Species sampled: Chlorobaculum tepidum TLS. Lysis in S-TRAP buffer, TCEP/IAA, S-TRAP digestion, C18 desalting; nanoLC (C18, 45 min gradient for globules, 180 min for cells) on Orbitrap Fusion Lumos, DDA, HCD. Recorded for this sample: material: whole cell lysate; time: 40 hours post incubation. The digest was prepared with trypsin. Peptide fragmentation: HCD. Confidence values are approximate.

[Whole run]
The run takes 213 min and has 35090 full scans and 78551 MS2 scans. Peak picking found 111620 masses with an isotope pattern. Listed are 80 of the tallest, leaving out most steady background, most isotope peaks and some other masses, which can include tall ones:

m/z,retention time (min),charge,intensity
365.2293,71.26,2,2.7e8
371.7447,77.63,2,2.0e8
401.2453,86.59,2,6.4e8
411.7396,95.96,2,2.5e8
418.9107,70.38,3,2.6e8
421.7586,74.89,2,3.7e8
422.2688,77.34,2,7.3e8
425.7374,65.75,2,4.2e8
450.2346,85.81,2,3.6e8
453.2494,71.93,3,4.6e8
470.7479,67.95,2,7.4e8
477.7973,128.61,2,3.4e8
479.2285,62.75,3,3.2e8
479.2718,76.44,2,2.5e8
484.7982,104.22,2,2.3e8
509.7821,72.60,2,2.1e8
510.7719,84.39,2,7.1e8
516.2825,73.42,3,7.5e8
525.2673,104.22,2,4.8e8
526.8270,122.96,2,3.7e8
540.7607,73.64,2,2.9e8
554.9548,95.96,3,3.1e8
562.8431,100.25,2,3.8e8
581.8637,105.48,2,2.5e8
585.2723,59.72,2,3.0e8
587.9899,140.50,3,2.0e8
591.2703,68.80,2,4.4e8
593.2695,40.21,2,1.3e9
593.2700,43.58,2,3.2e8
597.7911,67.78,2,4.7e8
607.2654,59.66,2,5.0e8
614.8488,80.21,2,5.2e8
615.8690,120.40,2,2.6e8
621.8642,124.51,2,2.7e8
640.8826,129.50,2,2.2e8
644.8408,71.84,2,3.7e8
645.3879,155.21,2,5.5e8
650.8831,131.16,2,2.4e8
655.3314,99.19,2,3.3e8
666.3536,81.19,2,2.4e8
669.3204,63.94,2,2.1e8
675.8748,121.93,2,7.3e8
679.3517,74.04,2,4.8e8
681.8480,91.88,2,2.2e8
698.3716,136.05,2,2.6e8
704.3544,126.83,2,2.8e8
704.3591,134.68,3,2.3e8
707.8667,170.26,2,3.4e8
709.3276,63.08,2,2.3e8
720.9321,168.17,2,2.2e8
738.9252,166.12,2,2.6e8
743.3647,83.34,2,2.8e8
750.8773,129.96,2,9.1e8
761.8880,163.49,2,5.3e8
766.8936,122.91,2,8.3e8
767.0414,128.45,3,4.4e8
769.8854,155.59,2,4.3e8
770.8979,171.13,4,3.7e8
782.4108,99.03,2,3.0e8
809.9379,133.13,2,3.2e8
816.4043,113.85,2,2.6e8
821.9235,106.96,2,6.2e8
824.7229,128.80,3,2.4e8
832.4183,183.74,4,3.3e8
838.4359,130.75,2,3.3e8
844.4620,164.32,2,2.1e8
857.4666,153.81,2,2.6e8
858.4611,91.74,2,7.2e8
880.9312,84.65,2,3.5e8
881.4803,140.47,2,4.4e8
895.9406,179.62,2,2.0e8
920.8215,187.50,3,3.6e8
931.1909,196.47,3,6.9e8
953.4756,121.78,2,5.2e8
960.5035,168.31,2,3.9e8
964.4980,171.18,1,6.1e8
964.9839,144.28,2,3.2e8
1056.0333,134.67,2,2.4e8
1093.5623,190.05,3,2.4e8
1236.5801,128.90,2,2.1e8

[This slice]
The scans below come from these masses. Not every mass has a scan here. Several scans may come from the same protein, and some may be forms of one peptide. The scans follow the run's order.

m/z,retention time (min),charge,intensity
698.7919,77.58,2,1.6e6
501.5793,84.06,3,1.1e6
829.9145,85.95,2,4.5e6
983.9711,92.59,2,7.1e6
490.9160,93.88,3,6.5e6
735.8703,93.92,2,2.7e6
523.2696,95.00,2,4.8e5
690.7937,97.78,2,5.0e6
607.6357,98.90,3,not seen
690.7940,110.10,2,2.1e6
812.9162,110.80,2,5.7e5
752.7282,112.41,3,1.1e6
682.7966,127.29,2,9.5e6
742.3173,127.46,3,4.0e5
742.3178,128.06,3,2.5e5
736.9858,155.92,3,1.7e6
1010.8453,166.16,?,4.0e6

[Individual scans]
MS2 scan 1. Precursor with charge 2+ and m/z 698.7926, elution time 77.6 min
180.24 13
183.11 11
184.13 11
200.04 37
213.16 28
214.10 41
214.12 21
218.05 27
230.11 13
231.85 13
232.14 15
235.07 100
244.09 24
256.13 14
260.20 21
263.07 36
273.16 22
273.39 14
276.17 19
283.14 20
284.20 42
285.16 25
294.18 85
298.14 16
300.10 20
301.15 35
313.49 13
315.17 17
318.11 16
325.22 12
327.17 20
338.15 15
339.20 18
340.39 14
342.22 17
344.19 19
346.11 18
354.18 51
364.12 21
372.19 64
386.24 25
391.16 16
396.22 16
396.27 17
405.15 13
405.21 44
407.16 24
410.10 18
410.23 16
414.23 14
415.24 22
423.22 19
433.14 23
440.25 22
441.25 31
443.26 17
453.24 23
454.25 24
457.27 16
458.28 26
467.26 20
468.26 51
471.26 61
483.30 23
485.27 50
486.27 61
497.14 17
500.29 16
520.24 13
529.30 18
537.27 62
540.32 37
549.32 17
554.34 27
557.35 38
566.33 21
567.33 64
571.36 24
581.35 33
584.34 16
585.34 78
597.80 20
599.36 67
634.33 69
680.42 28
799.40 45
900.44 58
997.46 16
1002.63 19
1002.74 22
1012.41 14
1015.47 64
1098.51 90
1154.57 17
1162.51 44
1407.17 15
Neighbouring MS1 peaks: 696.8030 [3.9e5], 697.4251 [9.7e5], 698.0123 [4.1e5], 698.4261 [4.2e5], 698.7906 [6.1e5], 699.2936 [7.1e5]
Fragment assignments: 294.18 y2, 423.22 y3, 537.27 y4, 799.40 y6, 900.44 y7, 1015.47 y8, 1162.51 y9, 235.07 b2, 497.14 b4, 276.17 y2-H2O, 405.21 y3-H2O, 520.24 y4-NH3, 997.46 y8-H2O, 1098.51 y9-CH4SO, 318.11 b3-CH4SO, 433.14 b4-CH4SO, 346.11 int M(ox)DT-H2O, 364.12 int M(ox)DT, 391.16 int NEF, 407.16 int YNE, 410.10 int M(ox)M(ox)D
What it could be:
- SM(ox)M(ox)DTVYNEFK (confidence 99%)
Source protein: Sulfite reductase, dissimilatory-type, beta subunit (dsrB-1, Q8KE39)

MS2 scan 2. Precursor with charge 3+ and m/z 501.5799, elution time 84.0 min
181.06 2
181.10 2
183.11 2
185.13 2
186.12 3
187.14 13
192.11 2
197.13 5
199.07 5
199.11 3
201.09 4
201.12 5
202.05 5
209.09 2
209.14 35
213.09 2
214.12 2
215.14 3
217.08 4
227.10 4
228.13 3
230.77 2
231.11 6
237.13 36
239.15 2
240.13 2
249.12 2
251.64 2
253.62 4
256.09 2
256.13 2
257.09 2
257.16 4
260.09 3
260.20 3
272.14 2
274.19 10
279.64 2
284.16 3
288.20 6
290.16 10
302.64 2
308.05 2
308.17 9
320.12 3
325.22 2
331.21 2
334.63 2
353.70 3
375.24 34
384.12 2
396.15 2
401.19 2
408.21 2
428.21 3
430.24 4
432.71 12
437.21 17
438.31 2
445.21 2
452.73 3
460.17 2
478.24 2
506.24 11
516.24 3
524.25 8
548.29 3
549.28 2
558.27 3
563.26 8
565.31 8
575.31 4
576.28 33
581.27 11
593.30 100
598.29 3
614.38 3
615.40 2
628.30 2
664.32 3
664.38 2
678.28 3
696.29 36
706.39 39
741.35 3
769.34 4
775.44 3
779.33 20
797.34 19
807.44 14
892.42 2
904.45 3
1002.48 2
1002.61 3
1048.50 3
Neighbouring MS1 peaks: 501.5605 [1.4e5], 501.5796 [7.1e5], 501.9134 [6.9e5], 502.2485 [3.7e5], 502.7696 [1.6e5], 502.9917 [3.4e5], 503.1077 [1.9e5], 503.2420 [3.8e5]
Fragment assignments: 274.19 y2, 375.24 y3, 593.30 y4, 706.39 y5, 353.70 y5++, 807.44 y6, 237.13 b2, 308.17 b3, 437.21 b4, 524.25 b5, 581.27 b6, 696.29 b7, 797.34 b8, 257.16 y2-NH3, 576.28 y4-NH3, 904.45 y7-H2O, 452.73 y7-H2O++, 1048.50 y9-H2O, 290.16 b3-H2O, 506.24 b5-H2O, 253.62 b5-H2O++, 563.26 b6-H2O, 678.28 b7-H2O, 779.33 b8-H2O, 892.42 b9-H2O, 209.14 a2, 769.34 a8, 183.11 int TV-H2O, 187.14 int TI-CO, 197.13 int TI-H2O, 199.07 int ES-H2O, 201.09 int AE, 201.12 int TV, 215.14 int TI, 217.08 int ES, 260.09 int SGD, 320.12 int W(diox)T
What it could be:
- HVAESGDTIW(diox)TVR (confidence 90%)
Source protein: Sulfite reductase, dissimilatory-type, beta subunit (dsrB-1, Q8KE39)

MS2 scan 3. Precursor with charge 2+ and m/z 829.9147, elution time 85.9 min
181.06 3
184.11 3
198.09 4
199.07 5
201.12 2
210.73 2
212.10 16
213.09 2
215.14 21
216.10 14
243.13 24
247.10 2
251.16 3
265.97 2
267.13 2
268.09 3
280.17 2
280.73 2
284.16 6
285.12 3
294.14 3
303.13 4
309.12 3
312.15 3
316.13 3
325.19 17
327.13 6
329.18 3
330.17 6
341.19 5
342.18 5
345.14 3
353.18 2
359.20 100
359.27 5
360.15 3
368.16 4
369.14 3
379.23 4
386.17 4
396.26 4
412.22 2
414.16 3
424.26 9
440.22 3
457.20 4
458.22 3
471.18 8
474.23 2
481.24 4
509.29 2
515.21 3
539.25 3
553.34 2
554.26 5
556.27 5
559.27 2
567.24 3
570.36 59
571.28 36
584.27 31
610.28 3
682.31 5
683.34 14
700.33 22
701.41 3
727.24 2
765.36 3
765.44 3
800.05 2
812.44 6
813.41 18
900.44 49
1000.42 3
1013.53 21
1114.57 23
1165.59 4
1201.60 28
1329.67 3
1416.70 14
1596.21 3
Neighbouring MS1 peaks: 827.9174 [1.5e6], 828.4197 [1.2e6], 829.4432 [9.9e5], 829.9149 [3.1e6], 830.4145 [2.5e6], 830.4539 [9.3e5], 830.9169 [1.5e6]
Fragment assignments: 359.20 y3, 474.23 y4, 571.28 y5, 700.33 y6, 813.41 y7, 900.44 y8, 1013.53 y9, 1114.57 y10, 1201.60 y11, 1329.67 y12, 1416.70 y13, 243.13 b2, 330.17 b3, 458.22 b4, 341.19 y3-H2O, 342.18 y3-NH3, 457.20 y4-NH3, 554.26 y5-NH3, 682.31 y6-H2O, 312.15 b3-H2O, 440.22 b4-H2O, 215.14 a2, 198.09 int SQ-H2O, 201.12 int LS, 213.09 int PD, 216.10 int SQ, 285.12 int SQS-H2O, 303.13 int SQS, 327.13 int ESQ-H2O, 345.14 int ESQ
What it could be:
- IESQSTLSIEPDPSR (confidence 99%)
Source protein: Lipoprotein (CT1770, Q8KBL6)

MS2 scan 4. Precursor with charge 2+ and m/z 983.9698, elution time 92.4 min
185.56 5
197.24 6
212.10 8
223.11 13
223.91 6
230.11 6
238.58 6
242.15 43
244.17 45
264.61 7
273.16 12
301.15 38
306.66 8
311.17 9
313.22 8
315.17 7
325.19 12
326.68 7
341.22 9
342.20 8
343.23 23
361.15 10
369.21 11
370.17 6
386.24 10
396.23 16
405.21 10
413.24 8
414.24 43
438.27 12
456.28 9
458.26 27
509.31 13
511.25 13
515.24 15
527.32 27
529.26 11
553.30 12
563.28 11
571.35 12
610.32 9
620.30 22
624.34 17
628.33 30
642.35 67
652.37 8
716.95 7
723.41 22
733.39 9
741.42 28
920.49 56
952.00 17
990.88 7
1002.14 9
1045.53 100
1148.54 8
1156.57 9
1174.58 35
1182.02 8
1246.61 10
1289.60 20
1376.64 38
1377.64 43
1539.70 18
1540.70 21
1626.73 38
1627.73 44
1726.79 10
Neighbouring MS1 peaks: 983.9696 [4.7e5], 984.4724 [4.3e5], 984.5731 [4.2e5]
Fragment assignments: 405.21 y3, 563.28 y5, 620.30 y6, 733.39 y7, 1045.53 y10, 1174.58 y11, 1289.60 y12, 1376.64 y13, 1539.70 y14, 1626.73 y15, 242.15 b3, 341.22 b4, 1156.57 y11-H2O, 313.22 a4, 1377.64 y13 iso1, 1540.70 y14 iso1, 1627.73 y15 iso1
What it could be:
- GAIVSYSDEPSQLGSATER (confidence 99%)
Source protein: Lipoprotein (CT1770, Q8KBL6)

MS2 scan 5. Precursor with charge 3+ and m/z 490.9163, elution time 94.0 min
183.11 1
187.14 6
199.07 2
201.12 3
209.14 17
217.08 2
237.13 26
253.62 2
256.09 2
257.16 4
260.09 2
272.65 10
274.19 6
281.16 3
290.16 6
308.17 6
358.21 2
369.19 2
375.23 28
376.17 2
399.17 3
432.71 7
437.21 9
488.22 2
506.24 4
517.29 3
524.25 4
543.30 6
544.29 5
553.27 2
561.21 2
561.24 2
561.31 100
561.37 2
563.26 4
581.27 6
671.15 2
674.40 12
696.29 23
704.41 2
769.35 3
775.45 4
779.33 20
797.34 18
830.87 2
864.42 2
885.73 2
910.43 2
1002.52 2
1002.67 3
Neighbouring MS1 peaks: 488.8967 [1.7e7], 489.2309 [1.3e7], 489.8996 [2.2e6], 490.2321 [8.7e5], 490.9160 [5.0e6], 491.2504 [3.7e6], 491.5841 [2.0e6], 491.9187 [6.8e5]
Compared with scan 2, the neutral mass is about 31.99 Da lighter. Recurring here: scan 2's b3, b4, b5, b6, b7, b8, y2 and y3. Moved by the same mass: scan 2's y4 to 561.31, y5 to 674.40, y6 to 775.45.
Fragment assignments: 274.19 y2, 375.23 y3, 561.31 y4, 281.16 y4++, 674.40 y5, 775.45 y6, 237.13 b2, 308.17 b3, 437.21 b4, 524.25 b5, 581.27 b6, 696.29 b7, 797.34 b8, 399.17 b8++, 910.43 b9, 257.16 y2-NH3, 358.21 y3-NH3, 543.30 y4-H2O, 544.29 y4-NH3, 272.65 y4-NH3++, 290.16 b3-H2O, 506.24 b5-H2O, 253.62 b5-H2O++, 563.26 b6-H2O, 779.33 b8-H2O, 209.14 a2, 553.27 a6, 769.35 a8, 183.11 int TV-H2O, 199.07 int ES-H2O, 201.12 int TV, 217.08 int ES, 260.09 int SGD
What it could be:
- HVAESGDTIWTVR (confidence 99%)
Source protein: Sulfite reductase, dissimilatory-type, beta subunit (dsrB-1, Q8KE39)

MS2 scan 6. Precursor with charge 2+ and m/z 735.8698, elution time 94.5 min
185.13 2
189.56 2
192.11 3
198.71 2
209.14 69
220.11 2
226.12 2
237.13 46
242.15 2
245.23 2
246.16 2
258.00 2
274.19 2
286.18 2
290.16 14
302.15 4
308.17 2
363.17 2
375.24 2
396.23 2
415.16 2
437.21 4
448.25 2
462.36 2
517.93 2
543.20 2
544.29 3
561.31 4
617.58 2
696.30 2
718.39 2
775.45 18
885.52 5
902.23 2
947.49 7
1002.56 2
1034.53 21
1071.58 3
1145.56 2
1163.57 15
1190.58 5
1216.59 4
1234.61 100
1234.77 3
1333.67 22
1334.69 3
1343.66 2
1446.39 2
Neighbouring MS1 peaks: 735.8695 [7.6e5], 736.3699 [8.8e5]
The same neutral mass as scan 5, in a different charge state. Recurring here: that scan's b2, b3, b4, b7, y2, y3, y4 and y6.
Fragment assignments: 274.19 y2, 375.24 y3, 561.31 y4, 775.45 y6, 947.49 y8, 1034.53 y9, 1163.57 y10, 1234.61 y11, 1333.67 y12, 237.13 b2, 308.17 b3, 437.21 b4, 696.30 b7, 544.29 y4-NH3, 1145.56 y10-H2O, 1216.59 y11-H2O, 290.16 b3-H2O, 209.14 a2
What it could be:
- HVAESGDTIWTVR (confidence 99%)
Source protein: Sulfite reductase, dissimilatory-type, beta subunit (dsrB-1, Q8KE39)

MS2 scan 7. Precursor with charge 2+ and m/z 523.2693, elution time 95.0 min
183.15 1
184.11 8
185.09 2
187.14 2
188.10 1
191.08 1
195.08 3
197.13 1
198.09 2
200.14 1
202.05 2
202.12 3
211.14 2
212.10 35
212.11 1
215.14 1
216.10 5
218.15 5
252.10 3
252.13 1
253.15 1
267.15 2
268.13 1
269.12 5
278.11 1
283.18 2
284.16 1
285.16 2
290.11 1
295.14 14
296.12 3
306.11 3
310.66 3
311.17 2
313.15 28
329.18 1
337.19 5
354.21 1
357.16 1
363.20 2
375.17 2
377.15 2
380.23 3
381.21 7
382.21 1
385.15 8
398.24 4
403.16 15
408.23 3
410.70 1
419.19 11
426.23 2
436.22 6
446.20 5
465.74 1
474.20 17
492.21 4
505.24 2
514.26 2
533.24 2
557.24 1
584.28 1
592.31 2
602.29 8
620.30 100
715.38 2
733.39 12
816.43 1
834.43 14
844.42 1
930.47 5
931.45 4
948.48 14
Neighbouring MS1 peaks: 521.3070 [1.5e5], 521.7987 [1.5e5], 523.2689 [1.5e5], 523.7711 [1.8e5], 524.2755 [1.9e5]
Fragment assignments: 620.30 y6, 310.66 y6++, 733.39 y7, 948.48 y9, 185.09 b2, 313.15 b3, 426.23 b4, 602.29 y6-H2O, 715.38 y7-H2O, 844.42 y8-NH3, 930.47 y9-H2O, 931.45 y9-NH3, 465.74 y9-H2O++, 295.14 b3-H2O, 296.12 b3-NH3, 408.23 b4-H2O, 285.16 a3, 398.24 a4, 514.26 p-H2O++, 188.10 int SQ-CO, 198.09 int SQ-H2O, 216.10 int SQ, 311.17 int SQL-H2O, 329.18 int SQL
What it could be:
- PSQLGSATER (confidence 60%)
Source protein: Lipoprotein (CT1770, Q8KBL6), if the peptide is right

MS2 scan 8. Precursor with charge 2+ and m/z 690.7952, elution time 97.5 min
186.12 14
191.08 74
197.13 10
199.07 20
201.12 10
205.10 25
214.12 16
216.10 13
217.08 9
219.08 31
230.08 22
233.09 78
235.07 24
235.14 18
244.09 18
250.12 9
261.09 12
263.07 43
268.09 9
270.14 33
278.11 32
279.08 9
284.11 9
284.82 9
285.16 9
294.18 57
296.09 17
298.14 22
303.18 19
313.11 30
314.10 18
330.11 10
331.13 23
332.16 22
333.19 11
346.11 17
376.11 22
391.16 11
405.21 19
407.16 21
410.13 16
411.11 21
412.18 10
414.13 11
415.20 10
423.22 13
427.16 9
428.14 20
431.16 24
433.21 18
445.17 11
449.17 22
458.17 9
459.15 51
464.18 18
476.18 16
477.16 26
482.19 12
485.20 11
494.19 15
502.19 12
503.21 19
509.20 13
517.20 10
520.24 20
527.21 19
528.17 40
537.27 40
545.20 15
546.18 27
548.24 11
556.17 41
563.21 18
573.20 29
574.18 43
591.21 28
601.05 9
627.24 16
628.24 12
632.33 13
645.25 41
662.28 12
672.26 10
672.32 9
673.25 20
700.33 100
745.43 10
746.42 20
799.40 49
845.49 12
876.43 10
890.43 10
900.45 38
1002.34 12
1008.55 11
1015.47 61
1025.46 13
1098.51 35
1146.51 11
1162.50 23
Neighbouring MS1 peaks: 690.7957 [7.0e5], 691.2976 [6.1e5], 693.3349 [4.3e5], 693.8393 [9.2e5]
Against scan 1, the neutral mass is about 15.99 Da lighter. Shared peaks include scan 1's y2, y3, y4, y6, y7, y8 and y9. Shifted by that mass: that scan's b2 to 219.08.
Fragment assignments: 294.18 y2, 423.22 y3, 537.27 y4, 700.33 y5, 799.40 y6, 900.45 y7, 1015.47 y8, 1162.50 y9, 219.08 b2, 405.21 y3-H2O, 520.24 y4-NH3, 1098.51 y9-CH4SO, 191.08 a2, 391.16 int NEF, 407.16 int YNE
What it could be:
- SMM(ox)DTVYNEFK (confidence 85%)
- SM(ox)MDTVYNEFK (confidence 15%)
Localization is not certain.
Source protein: Sulfite reductase, dissimilatory-type, beta subunit (dsrB-1, Q8KE39)

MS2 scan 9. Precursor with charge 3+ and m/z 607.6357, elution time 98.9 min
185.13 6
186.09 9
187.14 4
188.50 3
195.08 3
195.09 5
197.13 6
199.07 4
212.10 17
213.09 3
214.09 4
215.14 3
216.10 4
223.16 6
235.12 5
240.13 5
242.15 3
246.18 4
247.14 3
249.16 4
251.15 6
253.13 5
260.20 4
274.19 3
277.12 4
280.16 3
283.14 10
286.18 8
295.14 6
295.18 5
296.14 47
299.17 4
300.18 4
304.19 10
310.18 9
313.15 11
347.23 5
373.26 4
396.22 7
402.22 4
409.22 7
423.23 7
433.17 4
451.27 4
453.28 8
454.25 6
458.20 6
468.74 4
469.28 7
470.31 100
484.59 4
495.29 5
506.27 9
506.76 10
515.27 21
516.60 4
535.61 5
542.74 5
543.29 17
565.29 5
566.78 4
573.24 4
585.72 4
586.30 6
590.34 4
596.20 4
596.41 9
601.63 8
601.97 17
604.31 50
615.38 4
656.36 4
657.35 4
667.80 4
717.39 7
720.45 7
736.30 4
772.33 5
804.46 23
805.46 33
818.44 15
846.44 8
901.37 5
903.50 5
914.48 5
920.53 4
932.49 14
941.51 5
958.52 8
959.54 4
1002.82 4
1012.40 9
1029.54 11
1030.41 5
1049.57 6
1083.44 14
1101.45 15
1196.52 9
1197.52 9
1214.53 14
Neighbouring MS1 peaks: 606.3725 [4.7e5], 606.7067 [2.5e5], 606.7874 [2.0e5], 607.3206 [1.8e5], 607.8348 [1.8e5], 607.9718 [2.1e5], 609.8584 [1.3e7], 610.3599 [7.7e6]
Fragment assignments: 274.19 y2, 373.26 y3, 470.31 y4, 304.19 y5++, 720.45 y6, 920.53 y8, 1049.57 y9, 657.35 y11++, 516.60 y13+++, 535.61 y14+++, 846.44 y15++, 772.33 b7, 901.37 b8, 1030.41 b9, 1101.45 b10, 1214.53 b11, 453.28 y4-NH3, 590.34 y5-NH3, 903.50 y8-NH3, 199.07 b2-H2O, 1012.40 b9-H2O, 1083.44 b10-H2O, 1196.52 b11-H2O, 601.63 p-H2O+++, 601.97 p-H2O+++ iso1, 1197.52 b11-H2O iso1
What it could be:
- ESGPHTYEEALHPVVR (confidence 99%)
Source protein: Sulfite reductase, dissimilatory-type, beta subunit (dsrB-1, Q8KE39)

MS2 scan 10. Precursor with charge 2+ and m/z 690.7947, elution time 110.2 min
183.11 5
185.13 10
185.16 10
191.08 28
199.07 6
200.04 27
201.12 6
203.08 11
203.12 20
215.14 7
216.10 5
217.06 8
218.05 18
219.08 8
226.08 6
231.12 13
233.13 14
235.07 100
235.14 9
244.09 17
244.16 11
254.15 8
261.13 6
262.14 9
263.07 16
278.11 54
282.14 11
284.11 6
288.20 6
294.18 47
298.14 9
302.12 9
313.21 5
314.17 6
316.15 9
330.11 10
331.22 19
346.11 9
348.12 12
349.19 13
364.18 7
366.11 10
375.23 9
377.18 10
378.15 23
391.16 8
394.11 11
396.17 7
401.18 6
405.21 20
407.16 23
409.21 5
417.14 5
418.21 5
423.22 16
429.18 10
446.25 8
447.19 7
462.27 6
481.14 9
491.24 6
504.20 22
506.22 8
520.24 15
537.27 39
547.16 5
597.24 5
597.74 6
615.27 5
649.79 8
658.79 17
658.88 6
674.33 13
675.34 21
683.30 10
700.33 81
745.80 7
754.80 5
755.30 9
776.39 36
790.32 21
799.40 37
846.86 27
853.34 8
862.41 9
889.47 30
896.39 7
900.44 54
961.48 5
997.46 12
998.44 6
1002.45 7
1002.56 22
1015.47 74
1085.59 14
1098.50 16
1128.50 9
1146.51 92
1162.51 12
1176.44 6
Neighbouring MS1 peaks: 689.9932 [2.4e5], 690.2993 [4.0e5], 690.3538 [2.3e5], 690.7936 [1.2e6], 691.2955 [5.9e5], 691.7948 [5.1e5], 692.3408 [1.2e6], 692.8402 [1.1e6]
The same precursor as scan 8, but 13 min later. A modification may sit on another residue here, which would move the fragments between the two sites. The peaks in common include scan 8's y2, y3, y4, y5, y6, y7 and y8.
Fragment assignments: 294.18 y2, 423.22 y3, 537.27 y4, 700.33 y5, 799.40 y6, 900.44 y7, 1015.47 y8, 1146.51 y9, 235.07 b2, 366.11 b3, 481.14 b4, 405.21 y3-H2O, 520.24 y4-NH3, 683.30 y5-NH3, 997.46 y8-H2O, 998.44 y8-NH3, 1128.50 y9-H2O, 217.06 b2-H2O, 302.12 b3-CH4SO, 417.14 b4-CH4SO, 658.79 p-CH4SO++, 298.14 int DTV-H2O, 316.15 int DTV, 330.11 int MDT-H2O, 348.12 int MDT, 364.18 int TVY, 377.18 int VYN, 391.16 int NEF, 394.11 int M(ox)MD, 407.16 int YNE, 447.19 int MDTV, 506.22 int VYNE
What it could be:
- SM(ox)MDTVYNEFK (confidence 99%)
Source protein: Sulfite reductase, dissimilatory-type, beta subunit (dsrB-1, Q8KE39)

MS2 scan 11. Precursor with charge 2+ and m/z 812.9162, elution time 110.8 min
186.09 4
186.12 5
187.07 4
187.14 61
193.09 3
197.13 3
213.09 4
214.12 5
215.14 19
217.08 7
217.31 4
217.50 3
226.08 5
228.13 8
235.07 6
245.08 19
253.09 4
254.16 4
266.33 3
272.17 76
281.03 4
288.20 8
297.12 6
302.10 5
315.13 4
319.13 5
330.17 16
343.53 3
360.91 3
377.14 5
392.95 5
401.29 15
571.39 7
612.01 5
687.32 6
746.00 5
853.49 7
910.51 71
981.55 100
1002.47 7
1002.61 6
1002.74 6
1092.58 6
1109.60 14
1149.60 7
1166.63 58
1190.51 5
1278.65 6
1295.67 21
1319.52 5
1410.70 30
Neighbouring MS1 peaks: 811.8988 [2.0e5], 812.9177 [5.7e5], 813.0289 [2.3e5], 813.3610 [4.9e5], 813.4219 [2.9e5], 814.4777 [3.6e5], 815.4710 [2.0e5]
Fragment assignments: nothing assigned
What it could be: no confident match

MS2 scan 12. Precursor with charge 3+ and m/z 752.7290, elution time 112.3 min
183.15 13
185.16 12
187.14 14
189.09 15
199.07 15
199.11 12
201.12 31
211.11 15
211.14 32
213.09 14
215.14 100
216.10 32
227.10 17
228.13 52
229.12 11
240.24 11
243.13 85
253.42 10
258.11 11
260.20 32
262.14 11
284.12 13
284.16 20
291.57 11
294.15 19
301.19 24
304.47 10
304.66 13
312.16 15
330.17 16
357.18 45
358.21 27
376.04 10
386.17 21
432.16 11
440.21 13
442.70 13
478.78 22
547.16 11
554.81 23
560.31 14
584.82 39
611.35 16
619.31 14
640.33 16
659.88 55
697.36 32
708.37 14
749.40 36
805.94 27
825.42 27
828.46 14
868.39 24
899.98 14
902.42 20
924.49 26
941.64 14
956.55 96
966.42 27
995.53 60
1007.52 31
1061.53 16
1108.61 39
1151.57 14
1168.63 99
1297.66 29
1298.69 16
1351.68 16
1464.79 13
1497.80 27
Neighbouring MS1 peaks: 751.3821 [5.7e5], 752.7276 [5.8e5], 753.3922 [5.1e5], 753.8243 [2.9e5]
Relative to scan 3, the neutral mass is about 597.35 Da heavier. The peaks in common include scan 3's b2 and b3. Moved by the same mass: that scan's y3 to 956.55 (y9 here), y5 to 1168.63 (y11 here), y6 to 1297.66 (y12 here), y8 to 1497.80 (y14 here).
Fragment assignments: 260.20 y2, 956.55 y9, 478.78 y9++, 1168.63 y11, 584.82 y11++, 1297.66 y12, 1497.80 y14, 749.40 y14++, 805.94 y15++, 899.98 y17++, 1007.52 y19++, 243.13 b2, 330.17 b3, 640.33 y12-H2O++, 697.36 y13-NH3++, 312.16 b3-H2O, 440.21 b4-H2O, 215.14 a2, 189.09 int ST, 199.11 int EP-CO, 201.12 int LS, 213.09 int PD, 216.10 int SQ, 227.10 int EP, 258.11 int ADA, 357.18 int ADAV
What it could be:
- IESQSTLSIEPDPSRADAVLK (confidence 90%)
Source protein: Lipoprotein (CT1770, Q8KBL6)

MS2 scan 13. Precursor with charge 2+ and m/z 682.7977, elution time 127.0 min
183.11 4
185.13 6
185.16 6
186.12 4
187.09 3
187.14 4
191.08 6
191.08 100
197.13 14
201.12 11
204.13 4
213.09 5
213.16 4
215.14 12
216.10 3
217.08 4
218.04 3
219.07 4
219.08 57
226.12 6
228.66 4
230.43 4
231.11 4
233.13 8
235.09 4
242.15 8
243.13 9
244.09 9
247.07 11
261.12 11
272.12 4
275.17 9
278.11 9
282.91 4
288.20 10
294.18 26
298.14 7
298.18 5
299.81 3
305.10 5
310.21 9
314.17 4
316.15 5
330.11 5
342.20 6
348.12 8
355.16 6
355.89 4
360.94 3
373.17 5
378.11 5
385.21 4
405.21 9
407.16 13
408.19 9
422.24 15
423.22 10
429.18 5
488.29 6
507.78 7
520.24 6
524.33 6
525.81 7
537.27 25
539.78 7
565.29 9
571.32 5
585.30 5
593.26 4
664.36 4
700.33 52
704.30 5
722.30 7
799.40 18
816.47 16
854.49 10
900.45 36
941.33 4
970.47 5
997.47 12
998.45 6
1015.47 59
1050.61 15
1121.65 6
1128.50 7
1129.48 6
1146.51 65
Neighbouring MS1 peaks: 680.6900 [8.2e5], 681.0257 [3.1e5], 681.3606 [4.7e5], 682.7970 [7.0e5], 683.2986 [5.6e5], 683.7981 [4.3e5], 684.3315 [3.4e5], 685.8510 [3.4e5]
Compared with scan 10, this peptide measures about 15.99 Da lighter. Shared peaks include scan 10's y2, y3, y4, y5, y6, y7, y8 and y9. Shifted by that mass: that scan's b2 to 219.08.
Fragment assignments: 294.18 y2, 423.22 y3, 537.27 y4, 700.33 y5, 799.40 y6, 900.45 y7, 1015.47 y8, 1146.51 y9, 219.08 b2, 405.21 y3-H2O, 520.24 y4-NH3, 997.47 y8-H2O, 998.45 y8-NH3, 1128.50 y9-H2O, 1129.48 y9-NH3, 191.08 a2, 183.11 int TV-H2O, 201.12 int TV, 216.10 int NE-CO, 217.08 int DT, 244.09 int NE, 247.07 int MD, 278.11 int YN, 298.14 int DTV-H2O, 316.15 int DTV, 330.11 int MDT-H2O, 348.12 int MDT, 378.11 int MMD, 407.16 int YNE
What it could be:
- SMMDTVYNEFK (confidence 99%)
Source protein: Sulfite reductase, dissimilatory-type, beta subunit (dsrB-1, Q8KE39)

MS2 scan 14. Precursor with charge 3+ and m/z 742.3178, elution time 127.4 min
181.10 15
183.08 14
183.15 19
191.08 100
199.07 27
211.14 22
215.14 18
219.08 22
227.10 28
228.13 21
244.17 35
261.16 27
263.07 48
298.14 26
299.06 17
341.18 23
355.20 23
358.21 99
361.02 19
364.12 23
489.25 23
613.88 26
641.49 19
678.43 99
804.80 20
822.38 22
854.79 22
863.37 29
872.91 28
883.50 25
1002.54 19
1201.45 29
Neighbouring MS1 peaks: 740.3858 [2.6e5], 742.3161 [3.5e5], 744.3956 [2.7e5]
Fragment assignments: 261.16 y2, 358.21 y3, 489.25 y4, 863.37 y7, 822.38 y13++, 872.91 y14++, 219.08 b2, 341.18 y3-NH3, 191.08 a2, 364.12 int M(ox)DT
What it could be:
- SMM(ox)DTVYNEFKDMQMPNK (confidence 90%)
Source protein: Sulfite reductase, dissimilatory-type, beta subunit (dsrB-1, Q8KE39)

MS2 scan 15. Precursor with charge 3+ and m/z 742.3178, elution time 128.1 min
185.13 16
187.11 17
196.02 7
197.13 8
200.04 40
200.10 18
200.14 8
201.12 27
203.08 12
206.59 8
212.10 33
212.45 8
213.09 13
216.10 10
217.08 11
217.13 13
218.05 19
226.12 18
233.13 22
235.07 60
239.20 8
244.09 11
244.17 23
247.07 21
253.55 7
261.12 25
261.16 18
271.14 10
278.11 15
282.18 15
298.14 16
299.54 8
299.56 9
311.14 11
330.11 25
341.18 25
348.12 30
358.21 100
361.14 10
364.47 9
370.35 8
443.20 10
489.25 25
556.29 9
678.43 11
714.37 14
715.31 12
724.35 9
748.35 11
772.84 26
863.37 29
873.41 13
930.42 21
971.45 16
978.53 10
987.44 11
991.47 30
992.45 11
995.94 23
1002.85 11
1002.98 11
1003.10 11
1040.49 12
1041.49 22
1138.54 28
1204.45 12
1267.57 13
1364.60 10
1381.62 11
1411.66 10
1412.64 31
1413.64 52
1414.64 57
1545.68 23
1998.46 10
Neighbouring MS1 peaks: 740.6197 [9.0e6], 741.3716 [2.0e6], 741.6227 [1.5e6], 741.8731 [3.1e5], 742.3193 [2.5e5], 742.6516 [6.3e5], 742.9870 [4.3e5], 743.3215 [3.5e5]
Same precursor as scan 14. A modification may sit on another residue here, which would move the fragments between the two sites. Shared peaks include that scan's y2, y3, y4 and y7.
Fragment assignments: 261.16 y2, 358.21 y3, 489.25 y4, 748.35 y6, 863.37 y7, 991.47 y8, 1138.54 y9, 1267.57 y10, 1381.62 y11, 772.84 y12++, 930.42 y15++, 995.94 y16++, 235.07 b2, 341.18 y3-NH3, 1364.60 y11-NH3, 330.11 int MDT-H2O, 348.12 int MDT
What it could be:
- SM(ox)MDTVYNEFKDMQMPNK (confidence 99%)
Source protein: Sulfite reductase, dissimilatory-type, beta subunit (dsrB-1, Q8KE39)

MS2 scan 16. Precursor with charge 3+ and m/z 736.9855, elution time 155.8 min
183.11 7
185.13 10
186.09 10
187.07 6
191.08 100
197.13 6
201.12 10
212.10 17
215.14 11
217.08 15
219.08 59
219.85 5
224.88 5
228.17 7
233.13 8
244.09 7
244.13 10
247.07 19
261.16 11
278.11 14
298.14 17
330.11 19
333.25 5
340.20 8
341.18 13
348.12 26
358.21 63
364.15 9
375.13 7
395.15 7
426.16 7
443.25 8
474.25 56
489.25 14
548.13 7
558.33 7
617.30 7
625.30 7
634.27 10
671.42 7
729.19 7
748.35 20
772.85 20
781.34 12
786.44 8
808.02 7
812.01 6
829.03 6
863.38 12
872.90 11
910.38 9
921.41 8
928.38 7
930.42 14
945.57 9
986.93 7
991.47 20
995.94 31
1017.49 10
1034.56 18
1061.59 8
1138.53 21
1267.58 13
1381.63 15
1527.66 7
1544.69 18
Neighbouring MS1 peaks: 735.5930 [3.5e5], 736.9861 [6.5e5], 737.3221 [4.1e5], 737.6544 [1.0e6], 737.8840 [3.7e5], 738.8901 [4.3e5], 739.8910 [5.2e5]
Compared with scan 14, the neutral mass is about 16.00 Da lighter. Recurring here: scan 14's b2, y2, y3, y4, y7 and y14++.
Fragment assignments: 261.16 y2, 358.21 y3, 489.25 y4, 617.30 y5, 748.35 y6, 863.38 y7, 991.47 y8, 1138.53 y9, 1267.58 y10, 1381.63 y11, 1544.69 y12, 772.85 y12++, 872.90 y14++, 930.42 y15++, 995.94 y16++, 219.08 b2, 244.13 y2-NH3, 340.20 y3-H2O, 341.18 y3-NH3, 1527.66 y12-NH3, 921.41 y15-H2O++, 986.93 y16-H2O++, 191.08 a2, 183.11 int TV-H2O, 201.12 int TV, 212.10 int PN, 217.08 int DT, 244.09 int NE, 247.07 int MD, 278.11 int YN, 330.11 int MDT-H2O, 348.12 int MDT, 375.13 int DMQ
What it could be:
- SMMDTVYNEFKDMQMPNK (confidence 99%)
Source protein: Sulfite reductase, dissimilatory-type, beta subunit (dsrB-1, Q8KE39)

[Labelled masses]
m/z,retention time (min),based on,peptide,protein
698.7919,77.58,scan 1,SM(ox)M(ox)DTVYNEFK,dsrB-1
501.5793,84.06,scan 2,HVAESGDTIW(diox)TVR,dsrB-1
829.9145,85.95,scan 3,IESQSTLSIEPDPSR,Lipoprotein (Q8KBL6)
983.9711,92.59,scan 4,GAIVSYSDEPSQLGSATER,Lipoprotein (Q8KBL6)
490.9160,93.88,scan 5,HVAESGDTIWTVR,dsrB-1
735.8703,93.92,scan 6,HVAESGDTIWTVR,dsrB-1
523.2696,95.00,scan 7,PSQLGSATER (uncertain),"Lipoprotein (Q8KBL6), if the peptide is right"
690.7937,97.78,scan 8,SMM(ox)DTVYNEFK (site uncertain),dsrB-1
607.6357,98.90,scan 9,ESGPHTYEEALHPVVR,dsrB-1
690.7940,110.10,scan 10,SM(ox)MDTVYNEFK,dsrB-1
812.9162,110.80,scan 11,unknown,-
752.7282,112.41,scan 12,IESQSTLSIEPDPSRADAVLK,Lipoprotein (Q8KBL6)
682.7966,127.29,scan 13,SMMDTVYNEFK,dsrB-1
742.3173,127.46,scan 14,SMM(ox)DTVYNEFKDMQMPNK,dsrB-1
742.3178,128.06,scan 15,SM(ox)MDTVYNEFKDMQMPNK,dsrB-1
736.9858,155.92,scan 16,SMMDTVYNEFKDMQMPNK,dsrB-1
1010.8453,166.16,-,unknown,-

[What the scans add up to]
- Scans 1, 2, 5, 6, 8, 9, 10, 13, 14, 15 and 16: 4 peptides of Sulfite reductase, dissimilatory-type, beta subunit (dsrB-1, Q8KE39). These scans cover residues 12-27, 46-58 and 149-166 of its 359 residues.
- Scans 3, 4 and 12: 3 peptides of Lipoprotein (CT1770, Q8KBL6). These scans cover residues 65-104 of its 169 residues. Scan 7 may belong here too.